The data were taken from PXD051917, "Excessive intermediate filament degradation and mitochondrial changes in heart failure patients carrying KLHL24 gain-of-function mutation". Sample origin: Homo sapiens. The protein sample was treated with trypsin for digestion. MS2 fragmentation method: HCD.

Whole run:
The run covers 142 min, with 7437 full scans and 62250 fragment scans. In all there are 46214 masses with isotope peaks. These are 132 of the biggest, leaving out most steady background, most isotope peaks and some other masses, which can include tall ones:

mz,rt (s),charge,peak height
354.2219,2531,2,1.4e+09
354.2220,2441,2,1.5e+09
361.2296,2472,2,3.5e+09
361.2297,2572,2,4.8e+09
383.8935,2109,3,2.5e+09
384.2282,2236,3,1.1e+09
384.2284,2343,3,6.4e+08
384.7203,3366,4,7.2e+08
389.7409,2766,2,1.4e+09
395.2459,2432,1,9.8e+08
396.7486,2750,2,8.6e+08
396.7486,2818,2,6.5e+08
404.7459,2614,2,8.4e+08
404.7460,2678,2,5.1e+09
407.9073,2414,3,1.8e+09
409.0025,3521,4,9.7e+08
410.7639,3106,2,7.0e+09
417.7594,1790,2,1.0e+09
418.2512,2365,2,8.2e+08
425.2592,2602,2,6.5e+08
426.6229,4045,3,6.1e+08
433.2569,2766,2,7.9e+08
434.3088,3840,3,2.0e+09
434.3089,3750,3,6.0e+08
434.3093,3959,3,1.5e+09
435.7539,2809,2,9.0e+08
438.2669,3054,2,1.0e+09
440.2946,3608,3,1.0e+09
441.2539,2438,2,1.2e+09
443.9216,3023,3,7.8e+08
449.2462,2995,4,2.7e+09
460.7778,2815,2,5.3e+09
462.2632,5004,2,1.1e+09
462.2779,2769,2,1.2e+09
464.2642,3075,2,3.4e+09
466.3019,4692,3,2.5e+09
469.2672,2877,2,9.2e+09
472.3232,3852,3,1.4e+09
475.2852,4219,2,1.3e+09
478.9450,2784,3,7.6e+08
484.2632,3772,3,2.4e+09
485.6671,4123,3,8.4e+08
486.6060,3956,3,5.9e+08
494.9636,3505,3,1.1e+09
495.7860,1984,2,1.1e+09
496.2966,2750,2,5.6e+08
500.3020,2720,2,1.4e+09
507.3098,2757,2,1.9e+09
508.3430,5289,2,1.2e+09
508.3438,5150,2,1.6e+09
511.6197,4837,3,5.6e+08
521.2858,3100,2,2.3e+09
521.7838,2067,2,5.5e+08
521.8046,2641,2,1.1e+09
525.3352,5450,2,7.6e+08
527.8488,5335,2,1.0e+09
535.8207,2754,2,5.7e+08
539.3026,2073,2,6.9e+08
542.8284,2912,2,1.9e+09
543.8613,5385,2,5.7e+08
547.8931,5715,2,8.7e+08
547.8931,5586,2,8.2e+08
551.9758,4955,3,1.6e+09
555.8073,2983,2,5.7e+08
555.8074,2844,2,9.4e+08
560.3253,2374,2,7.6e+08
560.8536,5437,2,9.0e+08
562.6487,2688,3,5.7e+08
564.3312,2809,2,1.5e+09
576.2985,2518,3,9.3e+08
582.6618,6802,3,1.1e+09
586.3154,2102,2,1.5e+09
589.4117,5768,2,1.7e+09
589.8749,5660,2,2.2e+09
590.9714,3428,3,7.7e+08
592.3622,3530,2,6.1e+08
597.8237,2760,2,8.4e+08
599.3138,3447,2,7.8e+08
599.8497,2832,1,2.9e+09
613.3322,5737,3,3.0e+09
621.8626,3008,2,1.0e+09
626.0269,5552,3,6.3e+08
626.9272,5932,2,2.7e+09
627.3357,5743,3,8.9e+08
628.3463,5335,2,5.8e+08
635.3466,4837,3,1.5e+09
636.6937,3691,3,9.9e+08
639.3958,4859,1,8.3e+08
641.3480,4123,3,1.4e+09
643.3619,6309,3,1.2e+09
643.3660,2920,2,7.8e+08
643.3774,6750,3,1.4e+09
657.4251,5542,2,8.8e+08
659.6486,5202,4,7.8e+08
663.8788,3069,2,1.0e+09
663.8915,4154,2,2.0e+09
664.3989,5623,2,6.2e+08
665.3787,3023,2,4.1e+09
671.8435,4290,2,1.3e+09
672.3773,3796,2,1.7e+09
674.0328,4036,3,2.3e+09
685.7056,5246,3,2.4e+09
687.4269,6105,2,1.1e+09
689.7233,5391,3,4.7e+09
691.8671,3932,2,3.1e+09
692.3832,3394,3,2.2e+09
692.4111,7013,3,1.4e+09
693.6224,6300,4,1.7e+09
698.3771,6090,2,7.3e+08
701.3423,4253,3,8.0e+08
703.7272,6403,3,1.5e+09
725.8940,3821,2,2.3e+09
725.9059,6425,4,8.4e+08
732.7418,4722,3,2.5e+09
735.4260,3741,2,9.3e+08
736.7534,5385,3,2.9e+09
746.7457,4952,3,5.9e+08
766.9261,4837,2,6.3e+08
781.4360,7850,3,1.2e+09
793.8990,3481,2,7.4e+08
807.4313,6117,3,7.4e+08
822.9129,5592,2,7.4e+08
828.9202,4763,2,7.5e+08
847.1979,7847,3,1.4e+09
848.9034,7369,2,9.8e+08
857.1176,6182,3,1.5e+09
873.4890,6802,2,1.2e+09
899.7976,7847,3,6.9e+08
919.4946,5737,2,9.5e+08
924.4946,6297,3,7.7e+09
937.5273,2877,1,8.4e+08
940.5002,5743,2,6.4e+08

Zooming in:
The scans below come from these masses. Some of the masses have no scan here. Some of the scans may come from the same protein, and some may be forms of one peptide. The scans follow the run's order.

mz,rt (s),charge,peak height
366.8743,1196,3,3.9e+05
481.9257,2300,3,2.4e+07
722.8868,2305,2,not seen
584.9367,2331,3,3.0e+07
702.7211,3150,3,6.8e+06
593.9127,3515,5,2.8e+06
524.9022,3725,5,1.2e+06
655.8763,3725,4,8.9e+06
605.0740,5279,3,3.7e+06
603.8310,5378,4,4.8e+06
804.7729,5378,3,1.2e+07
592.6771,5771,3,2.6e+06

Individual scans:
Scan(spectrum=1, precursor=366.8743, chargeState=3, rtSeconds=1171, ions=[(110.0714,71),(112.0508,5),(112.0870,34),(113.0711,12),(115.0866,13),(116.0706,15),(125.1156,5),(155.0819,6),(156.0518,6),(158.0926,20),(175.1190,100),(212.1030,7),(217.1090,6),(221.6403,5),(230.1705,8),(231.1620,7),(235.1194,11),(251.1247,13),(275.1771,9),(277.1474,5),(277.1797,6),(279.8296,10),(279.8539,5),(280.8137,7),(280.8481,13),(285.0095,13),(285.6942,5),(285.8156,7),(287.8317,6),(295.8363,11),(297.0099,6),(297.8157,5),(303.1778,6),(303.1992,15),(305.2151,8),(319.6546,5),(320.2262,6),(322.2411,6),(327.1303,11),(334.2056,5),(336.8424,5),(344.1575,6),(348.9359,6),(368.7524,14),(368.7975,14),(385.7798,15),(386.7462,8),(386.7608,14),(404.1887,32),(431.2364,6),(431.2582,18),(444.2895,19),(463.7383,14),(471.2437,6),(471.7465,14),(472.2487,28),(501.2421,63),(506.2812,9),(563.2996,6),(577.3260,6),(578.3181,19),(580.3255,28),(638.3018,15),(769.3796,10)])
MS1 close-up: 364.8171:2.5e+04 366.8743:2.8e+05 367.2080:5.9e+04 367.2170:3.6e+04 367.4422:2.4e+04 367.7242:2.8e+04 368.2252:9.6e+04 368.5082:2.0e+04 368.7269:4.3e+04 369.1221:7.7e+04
Peak identities: y1 at 175.1190; y4 at 404.1887; y5 at 501.2421; y5^2+ at 251.1247; y6 at 638.3018; y6^2+ at 319.6546; b1^2+ at 231.1620; y1-NH3 at 158.0926; internal PGG at 212.1030; internal PGGD at 327.1303; imm(H) at 110.0714; imm(R-NH3) at 112.0870; cleaved tag at 305.2151
Call: [+304.2071]-RHPGGDR
Probability correct: 95%

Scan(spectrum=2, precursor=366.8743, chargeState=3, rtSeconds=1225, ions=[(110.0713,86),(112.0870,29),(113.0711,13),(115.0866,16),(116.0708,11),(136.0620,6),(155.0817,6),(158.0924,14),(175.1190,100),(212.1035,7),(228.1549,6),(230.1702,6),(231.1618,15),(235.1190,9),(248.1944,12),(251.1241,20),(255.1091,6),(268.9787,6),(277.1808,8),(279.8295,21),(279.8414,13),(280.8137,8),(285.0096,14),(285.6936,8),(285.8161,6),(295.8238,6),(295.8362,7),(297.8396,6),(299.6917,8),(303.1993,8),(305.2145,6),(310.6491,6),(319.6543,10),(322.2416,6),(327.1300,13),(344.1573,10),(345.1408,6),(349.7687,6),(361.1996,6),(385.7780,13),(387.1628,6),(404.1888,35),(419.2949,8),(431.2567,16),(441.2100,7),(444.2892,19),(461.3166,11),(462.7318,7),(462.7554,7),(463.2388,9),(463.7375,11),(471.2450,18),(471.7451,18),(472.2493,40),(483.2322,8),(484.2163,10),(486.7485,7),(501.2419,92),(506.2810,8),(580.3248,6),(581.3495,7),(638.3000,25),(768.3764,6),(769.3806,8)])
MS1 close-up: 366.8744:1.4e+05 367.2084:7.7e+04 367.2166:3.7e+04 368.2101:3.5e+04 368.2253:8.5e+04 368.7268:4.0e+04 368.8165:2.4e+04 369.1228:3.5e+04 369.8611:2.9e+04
Same precursor as scan 1. Shared peaks include that scan's b1^2+, y1, y4, y5, y5^2+, y6 and y6^2+.
Peak identities: y1 at 175.1190; y4 at 404.1888; y5 at 501.2419; y5^2+ at 251.1241; y6 at 638.3000; y6^2+ at 319.6543; b1 at 461.3166; b1^2+ at 231.1618; b2^2+ at 299.6917; b6^2+ at 462.7554; y1-NH3 at 158.0924; y4-NH3 at 387.1628; y5-H2O at 483.2322; y5-NH3 at 484.2163; y6-H2O^2+ at 310.6491; b2-NH3 at 581.3495; parent-NH3^3+ at 361.1996; internal PG at 155.0817; internal PGG at 212.1035; internal HP at 235.1190; internal PGGD at 327.1300; imm(H) at 110.0713; imm(R-NH3) at 112.0870; cleaved tag at 305.2145
Call: [+304.2071]-RHPGGDR
Probability correct: 95%

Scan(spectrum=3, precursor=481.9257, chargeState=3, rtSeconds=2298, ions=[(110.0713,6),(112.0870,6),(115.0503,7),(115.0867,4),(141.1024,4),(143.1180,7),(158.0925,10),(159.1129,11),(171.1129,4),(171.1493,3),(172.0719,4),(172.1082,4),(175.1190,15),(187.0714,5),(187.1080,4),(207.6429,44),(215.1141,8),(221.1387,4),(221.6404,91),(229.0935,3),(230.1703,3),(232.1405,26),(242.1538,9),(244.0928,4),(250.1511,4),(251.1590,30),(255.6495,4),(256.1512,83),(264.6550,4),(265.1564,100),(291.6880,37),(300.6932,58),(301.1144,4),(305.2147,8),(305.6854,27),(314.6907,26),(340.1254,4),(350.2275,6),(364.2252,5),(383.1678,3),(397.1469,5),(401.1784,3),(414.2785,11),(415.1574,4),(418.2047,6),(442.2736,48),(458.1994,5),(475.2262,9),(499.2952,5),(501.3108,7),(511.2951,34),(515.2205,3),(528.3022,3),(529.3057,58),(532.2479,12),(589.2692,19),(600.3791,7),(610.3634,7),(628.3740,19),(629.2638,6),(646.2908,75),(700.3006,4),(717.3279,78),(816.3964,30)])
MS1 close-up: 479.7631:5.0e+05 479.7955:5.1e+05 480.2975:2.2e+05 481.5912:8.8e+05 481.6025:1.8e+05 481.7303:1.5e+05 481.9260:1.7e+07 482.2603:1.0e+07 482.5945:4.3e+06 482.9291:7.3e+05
Peak identities: y1 at 175.1190; y2 at 232.1405; y4 at 418.2047; y5 at 475.2262; y6 at 532.2479; y7 at 589.2692; y8 at 646.2908; y9 at 717.3279; y10 at 816.3964; b1 at 442.2736; b1^2+ at 221.6404; b2 at 529.3057; b2^2+ at 265.1564; b3 at 628.3740; b3^2+ at 314.6907; b4^2+ at 364.2252; y1-NH3 at 158.0925; y2-NH3 at 215.1141; y4-NH3 at 401.1784; y5-NH3 at 458.1994; y6-NH3 at 515.2205; y8-NH3 at 629.2638; y9-NH3 at 700.3006; b2-H2O at 511.2951; b2-H2O^2+ at 256.1512; b3-H2O at 610.3634; b3-H2O^2+ at 305.6854; a1 at 414.2785; a2 at 501.3108; a3 at 600.3791; internal GG at 115.0503; internal VA-CO at 143.1180; internal SV-CO at 159.1129; internal VA at 171.1129; internal GGG at 172.0719; internal GE at 187.0714; internal SV at 187.1080; internal GGGG at 229.0935; internal GGE at 244.0928; internal GGGE at 301.1144; imm(H) at 110.0713; imm(R-NH3) at 112.0870; cleaved tag at 305.2147
Call: [+304.2071]-HSVVAGGGGGEGR
Probability correct: 99%

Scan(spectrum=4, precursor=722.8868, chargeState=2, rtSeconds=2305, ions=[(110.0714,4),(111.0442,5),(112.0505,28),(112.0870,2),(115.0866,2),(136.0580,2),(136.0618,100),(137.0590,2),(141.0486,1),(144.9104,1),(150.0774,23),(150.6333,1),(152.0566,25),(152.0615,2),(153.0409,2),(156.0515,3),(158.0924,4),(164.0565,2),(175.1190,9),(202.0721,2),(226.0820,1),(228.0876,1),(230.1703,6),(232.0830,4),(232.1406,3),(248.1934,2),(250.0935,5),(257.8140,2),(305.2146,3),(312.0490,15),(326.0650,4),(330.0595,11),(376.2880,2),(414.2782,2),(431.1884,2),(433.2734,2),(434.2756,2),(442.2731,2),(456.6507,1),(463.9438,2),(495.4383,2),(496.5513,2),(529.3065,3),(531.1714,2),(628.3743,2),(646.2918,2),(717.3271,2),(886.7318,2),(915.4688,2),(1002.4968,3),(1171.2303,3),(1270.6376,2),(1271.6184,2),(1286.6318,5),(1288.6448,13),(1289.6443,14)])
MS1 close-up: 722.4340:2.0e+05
Peak identities: y1 at 175.1190; y2 at 232.1406; y8 at 646.2918; y9 at 717.3271; y11 at 915.4688; y12 at 1002.4968; b1 at 442.2731; b2 at 529.3065; b3 at 628.3743; y1-NH3 at 158.0924; a1 at 414.2782; imm(H) at 110.0714; imm(R-NH3) at 112.0870; cleaved tag at 305.2146
Call: [+304.2071]-HSVVAGGGGGEGR as its M+1 isotope
Probability correct: 90%

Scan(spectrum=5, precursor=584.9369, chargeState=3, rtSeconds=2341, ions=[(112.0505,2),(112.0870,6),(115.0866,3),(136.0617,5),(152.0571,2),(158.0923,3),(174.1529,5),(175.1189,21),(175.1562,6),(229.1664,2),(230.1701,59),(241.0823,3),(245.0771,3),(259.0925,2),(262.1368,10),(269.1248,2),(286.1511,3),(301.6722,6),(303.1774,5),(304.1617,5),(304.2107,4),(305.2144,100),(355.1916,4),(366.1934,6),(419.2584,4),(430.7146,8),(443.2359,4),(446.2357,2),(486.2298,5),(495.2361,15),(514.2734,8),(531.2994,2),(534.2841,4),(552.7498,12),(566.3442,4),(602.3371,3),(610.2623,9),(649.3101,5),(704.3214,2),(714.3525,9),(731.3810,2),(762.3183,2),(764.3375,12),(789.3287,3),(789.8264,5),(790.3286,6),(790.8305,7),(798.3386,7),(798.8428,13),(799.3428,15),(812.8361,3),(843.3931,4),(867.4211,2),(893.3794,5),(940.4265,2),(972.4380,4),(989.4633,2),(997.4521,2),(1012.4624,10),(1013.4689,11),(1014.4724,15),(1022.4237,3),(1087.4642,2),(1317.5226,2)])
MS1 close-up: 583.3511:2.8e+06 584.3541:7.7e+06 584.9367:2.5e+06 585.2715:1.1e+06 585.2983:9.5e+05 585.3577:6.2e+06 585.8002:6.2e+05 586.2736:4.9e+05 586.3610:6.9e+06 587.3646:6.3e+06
Peak identities: y1 at 175.1189; y2 at 304.1617; y4 at 531.2994; y5 at 602.3371; y5^2+ at 301.6722; y6 at 731.3810; y6^2+ at 366.1934; y7^2+ at 430.7146; y8 at 989.4633; y8^2+ at 495.2361; y9^2+ at 552.7498; y10^2+ at 610.2623; b1 at 419.2584; b2 at 534.2841; b3 at 649.3101; b4 at 764.3375; b5 at 893.3794; b6 at 1022.4237; y1-NH3 at 158.0923; y2-H2O at 286.1511; y3-NH3 at 443.2359; y4-NH3 at 514.2734; y6-NH3 at 714.3525; y7-NH3 at 843.3931; y8-NH3 at 972.4380; y8-H2O^2+ at 486.2298; y9-NH3 at 1087.4642; y11-NH3 at 1317.5226; imm(R-NH3) at 112.0870; cleaved tag at 305.2144
Call: [+304.2071]-NDDDEEEAARER
Probability correct: 99%

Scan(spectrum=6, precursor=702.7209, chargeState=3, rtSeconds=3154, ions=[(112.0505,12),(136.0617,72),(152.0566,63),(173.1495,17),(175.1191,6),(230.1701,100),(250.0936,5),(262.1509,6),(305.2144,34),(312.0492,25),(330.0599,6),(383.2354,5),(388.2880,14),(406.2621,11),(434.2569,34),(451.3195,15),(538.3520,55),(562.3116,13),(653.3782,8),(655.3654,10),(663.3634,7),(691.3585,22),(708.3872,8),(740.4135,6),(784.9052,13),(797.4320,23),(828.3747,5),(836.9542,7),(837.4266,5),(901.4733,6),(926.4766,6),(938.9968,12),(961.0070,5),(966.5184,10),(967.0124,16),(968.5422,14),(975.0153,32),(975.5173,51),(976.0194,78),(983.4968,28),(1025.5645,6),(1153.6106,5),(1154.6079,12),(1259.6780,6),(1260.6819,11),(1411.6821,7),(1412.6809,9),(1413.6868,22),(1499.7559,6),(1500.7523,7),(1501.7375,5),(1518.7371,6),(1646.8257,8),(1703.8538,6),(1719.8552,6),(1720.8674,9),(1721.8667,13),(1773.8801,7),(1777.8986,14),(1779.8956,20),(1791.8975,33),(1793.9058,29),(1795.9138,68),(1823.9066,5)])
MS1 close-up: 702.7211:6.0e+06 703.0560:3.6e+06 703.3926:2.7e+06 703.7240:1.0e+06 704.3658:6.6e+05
Peak identities: y1 at 451.3195; y2 at 538.3520; y3 at 653.3782; y4 at 740.4135; y5 at 797.4320; y6 at 926.4766; y7 at 983.4968; y10^2+ at 836.9542; b1 at 434.2569; b2 at 562.3116; b3 at 691.3585; b6^2+ at 655.3654; b9^2+ at 784.9052; a1 at 406.2621; a3 at 663.3634; cleaved tag at 305.2144
Call: [+304.2071]-EQEK[+304.2071]GEGSDSK[+304.2071]
Probability correct: 99%

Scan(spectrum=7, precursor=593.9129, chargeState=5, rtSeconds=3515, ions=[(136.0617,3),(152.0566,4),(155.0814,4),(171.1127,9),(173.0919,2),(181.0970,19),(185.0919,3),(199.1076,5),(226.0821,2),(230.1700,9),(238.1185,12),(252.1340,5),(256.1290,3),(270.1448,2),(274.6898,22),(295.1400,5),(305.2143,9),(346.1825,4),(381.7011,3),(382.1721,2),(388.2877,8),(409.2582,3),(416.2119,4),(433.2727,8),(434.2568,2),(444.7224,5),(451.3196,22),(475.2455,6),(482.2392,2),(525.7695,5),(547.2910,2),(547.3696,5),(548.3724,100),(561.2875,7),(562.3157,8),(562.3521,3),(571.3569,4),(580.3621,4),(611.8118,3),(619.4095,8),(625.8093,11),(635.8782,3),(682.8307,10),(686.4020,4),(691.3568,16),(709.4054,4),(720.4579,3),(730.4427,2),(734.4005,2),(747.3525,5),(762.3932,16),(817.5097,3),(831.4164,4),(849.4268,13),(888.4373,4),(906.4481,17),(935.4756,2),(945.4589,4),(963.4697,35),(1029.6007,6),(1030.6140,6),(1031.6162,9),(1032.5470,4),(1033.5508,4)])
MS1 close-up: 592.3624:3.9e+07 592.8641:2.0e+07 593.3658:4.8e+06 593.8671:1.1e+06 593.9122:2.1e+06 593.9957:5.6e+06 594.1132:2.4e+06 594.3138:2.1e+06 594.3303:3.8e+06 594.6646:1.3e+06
Peak identities: y1 at 451.3196; y2 at 580.3621; y3 at 709.4054; y4^2+ at 571.3569; y5^2+ at 635.8782; y6^2+ at 686.4020; b5^2+ at 475.2455; b6^2+ at 525.7695; b7^2+ at 561.2875; b8^2+ at 625.8093; b9^2+ at 682.8307; b10^2+ at 747.3525; y2-H2O at 562.3521; cleaved tag at 305.2143
Call: [+304.2071]-RMQNDTAENETTEK[+304.2071]EEK[+304.2071]
Probability correct: 99%
Another precursor seems to contribute: [+304.2071]-QEEASGGPTAPK[+304.2071] (3+, m/z 594.00): y2 at 548.3724; b2 at 562.3157; y3 at 619.4095; b3 at 691.3568; y4 at 720.4579; b4 at 762.3932; y5 at 817.5097; b5 at 849.4268; b6 at 906.4481; b7 at 963.4697

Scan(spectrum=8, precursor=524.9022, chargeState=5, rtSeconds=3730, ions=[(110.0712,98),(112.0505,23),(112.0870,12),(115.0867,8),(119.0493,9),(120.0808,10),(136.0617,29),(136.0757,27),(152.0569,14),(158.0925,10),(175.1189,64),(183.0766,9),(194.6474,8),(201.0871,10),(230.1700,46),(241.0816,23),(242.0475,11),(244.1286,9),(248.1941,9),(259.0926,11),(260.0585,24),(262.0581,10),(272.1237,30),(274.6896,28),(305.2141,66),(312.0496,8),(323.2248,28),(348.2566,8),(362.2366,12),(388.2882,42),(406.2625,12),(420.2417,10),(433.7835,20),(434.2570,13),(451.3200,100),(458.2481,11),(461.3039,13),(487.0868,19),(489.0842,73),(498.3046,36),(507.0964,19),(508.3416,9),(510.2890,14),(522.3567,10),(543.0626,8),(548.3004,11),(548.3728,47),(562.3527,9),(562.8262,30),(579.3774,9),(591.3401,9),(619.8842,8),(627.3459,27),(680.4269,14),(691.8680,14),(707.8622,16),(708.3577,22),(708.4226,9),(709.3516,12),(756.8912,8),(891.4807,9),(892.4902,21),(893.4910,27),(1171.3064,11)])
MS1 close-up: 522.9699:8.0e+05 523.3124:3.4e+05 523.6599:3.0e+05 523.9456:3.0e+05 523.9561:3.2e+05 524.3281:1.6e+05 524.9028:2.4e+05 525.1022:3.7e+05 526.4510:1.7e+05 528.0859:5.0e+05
Peak identities: y1 at 451.3200; y2 at 548.3728; y2^2+ at 274.6896; y5^2+ at 619.8842; b1 at 434.2570; b2^2+ at 433.7835; b3^2+ at 498.3046; b4^2+ at 562.8262; b5^2+ at 627.3459; b6^2+ at 691.8680; a1 at 406.2625; cleaved tag at 305.2141
Call: [+304.2071]-EK[+304.2071]EEEEEEK[+304.2071]PK[+304.2071]
Probability correct: 99%

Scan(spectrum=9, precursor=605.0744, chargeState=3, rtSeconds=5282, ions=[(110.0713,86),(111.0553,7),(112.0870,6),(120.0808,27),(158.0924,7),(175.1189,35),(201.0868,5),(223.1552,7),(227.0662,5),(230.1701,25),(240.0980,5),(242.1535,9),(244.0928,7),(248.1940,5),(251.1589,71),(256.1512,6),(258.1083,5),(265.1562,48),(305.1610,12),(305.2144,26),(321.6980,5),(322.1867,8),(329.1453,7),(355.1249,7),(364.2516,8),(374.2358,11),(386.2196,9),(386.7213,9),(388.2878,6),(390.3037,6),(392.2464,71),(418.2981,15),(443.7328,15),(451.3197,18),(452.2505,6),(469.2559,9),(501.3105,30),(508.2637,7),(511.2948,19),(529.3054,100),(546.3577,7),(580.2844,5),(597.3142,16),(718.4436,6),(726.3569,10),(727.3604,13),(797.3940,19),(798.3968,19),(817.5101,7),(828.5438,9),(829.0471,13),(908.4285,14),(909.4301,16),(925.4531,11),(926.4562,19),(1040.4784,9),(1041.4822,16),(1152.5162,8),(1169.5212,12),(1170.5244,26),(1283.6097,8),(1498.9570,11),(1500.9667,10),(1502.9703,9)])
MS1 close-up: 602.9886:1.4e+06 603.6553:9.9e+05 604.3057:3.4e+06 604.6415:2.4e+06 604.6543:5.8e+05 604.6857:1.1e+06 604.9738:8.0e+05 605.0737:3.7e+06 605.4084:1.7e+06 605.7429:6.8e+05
Peak identities: y1 at 451.3197; b1 at 418.2981; b2 at 546.3577; b4 at 718.4436; b5 at 817.5101; a1 at 390.3037; cleaved tag at 305.2144
Call: [+304.2071]-LQTAVLK[+304.2071]K[+304.2071]
Probability correct: 90%

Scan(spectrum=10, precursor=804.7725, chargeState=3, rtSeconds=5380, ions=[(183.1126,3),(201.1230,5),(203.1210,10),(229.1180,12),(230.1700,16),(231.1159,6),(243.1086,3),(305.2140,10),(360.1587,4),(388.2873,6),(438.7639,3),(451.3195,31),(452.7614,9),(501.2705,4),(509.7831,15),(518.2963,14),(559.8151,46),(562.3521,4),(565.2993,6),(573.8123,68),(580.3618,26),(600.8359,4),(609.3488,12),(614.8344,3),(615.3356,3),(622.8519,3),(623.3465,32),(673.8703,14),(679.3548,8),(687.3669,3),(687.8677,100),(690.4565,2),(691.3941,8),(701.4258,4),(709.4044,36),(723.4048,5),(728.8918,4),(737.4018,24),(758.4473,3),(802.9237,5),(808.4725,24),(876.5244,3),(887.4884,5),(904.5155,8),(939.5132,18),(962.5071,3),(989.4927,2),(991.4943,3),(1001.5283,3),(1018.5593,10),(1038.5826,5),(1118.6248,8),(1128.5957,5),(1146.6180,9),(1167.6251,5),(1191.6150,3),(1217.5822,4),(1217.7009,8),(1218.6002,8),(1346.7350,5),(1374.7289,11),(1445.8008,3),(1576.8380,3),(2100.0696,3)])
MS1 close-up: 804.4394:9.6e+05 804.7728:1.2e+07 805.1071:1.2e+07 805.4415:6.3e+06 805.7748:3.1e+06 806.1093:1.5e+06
Peak identities: y1 at 451.3195; y2 at 580.3618; y3 at 709.4044; y4 at 808.4725; y5 at 939.5132; y6 at 1038.5826; y7 at 1167.6251; b6 at 904.5155; b6^2+ at 452.7614; b7 at 1018.5593; b7^2+ at 509.7831; b8 at 1146.6180; b8^2+ at 573.8123; b9^2+ at 623.3465; b10 at 1374.7289; b10^2+ at 687.8677; b11^2+ at 737.4018; b12^2+ at 802.9237; y2-H2O at 562.3521; y3-H2O at 691.3941; b4-NH3 at 701.4258; b5-NH3 at 758.4473; b6-NH3 at 887.4884; b7-NH3 at 1001.5283; b7-NH3^2+ at 501.2705; b8-NH3^2+ at 565.2993; b9-NH3^2+ at 614.8344; b10-NH3^2+ at 679.3548; b11-NH3^2+ at 728.8918; a6 at 876.5244; a8 at 1118.6248; a10 at 1346.7350; internal SI-H2O at 183.1126; internal SI at 201.1230; internal VM-CO at 203.1210; internal VE at 229.1180; internal VM at 231.1159; internal NQ at 243.1086; internal EVM at 360.1587; cleaved tag at 305.2140; b9-NH3^2+ 13C at 615.3356
Call: [+304.2071]-RGSIGENQVEVMVEEK[+304.2071]
Probability correct: 99%

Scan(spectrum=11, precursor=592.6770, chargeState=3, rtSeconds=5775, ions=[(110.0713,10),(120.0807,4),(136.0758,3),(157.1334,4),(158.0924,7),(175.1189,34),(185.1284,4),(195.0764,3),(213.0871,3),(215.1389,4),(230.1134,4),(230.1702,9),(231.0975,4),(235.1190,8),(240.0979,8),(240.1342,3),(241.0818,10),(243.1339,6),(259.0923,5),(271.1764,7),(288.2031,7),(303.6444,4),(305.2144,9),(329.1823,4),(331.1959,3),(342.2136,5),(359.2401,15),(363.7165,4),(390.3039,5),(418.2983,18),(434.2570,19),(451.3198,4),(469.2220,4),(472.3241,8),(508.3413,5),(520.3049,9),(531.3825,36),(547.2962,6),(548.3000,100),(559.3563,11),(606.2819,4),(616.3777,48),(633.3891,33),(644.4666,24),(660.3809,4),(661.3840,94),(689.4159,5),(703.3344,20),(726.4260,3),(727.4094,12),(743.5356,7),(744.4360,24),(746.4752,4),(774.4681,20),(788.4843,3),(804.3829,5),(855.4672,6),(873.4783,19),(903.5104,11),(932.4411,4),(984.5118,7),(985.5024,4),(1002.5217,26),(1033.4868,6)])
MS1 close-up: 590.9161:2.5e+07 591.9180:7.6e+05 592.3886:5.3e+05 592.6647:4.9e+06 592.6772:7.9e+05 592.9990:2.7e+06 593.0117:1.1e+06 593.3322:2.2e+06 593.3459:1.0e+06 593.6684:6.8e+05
Peak identities: y1 at 175.1189; y3 at 469.2220; y4 at 606.2819; y4^2+ at 303.6444; y5 at 703.3344; y6 at 804.3829; y7 at 932.4411; y8 at 1033.4868; b1 at 418.2983; b2 at 531.3825; b3 at 644.4666; b4 at 743.5356; y1-NH3 at 158.0924; a1 at 390.3039; internal VTQ at 329.1823; imm(H) at 110.0713; imm(Y) at 136.0758; cleaved tag at 305.2144
Call: [+304.2071]-ILIVTQTPHYMR
Probability correct: 99%
Another precursor seems to contribute: [+304.2071]-ENLLEEQGSIALR (3+, m/z 592.66): y2 at 288.2031; y3 at 359.2401; y4 at 472.3241; b2 at 548.3000; y5 at 559.3563; y6 at 616.3777; b3 at 661.3840; y7 at 744.4360; b4 at 774.4681; y8 at 873.4783; b5 at 903.5104; y9 at 1002.5217

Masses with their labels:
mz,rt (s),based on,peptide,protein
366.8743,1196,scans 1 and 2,[+304.2071]-RHPGGDR,LARP1
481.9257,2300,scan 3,[+304.2071]-HSVVAGGGGGEGR,LARP1
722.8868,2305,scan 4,[+304.2071]-HSVVAGGGGGEGR as its M+1 isotope,LARP1
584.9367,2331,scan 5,[+304.2071]-NDDDEEEAARER,CALD1
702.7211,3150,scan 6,[+304.2071]-EQEK[+304.2071]GEGSDSK[+304.2071],LARP1
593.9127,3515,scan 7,[+304.2071]-RMQNDTAENETTEK[+304.2071]EEK[+304.2071],CALD1
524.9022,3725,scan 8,[+304.2071]-EK[+304.2071]EEEEEEK[+304.2071]PK[+304.2071],CALD1
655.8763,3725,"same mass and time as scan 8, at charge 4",[+304.2071]-EK[+304.2071]EEEEEEK[+304.2071]PK[+304.2071],CALD1
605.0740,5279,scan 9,[+304.2071]-LQTAVLK[+304.2071]K[+304.2071],CALD1
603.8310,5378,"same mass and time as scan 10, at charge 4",[+304.2071]-RGSIGENQVEVMVEEK[+304.2071],CALD1
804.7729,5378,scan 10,[+304.2071]-RGSIGENQVEVMVEEK[+304.2071],CALD1
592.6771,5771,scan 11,[+304.2071]-ILIVTQTPHYMR,LARP1

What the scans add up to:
- Scans 1, 2, 3, 4, 6 and 11: 4 peptides of La-related protein 1 (LARP1, Q6PKG0). These scans cover residues 208-218, 643-661 and 1039-1051 of its 1096 residues.
- Scans 5, 7, 8, 9 and 10: 5 peptides of Caldesmon (CALD1, Q05682). These scans cover residues 30-41, 136-152, 189-215 and 428-435 of its 793 residues.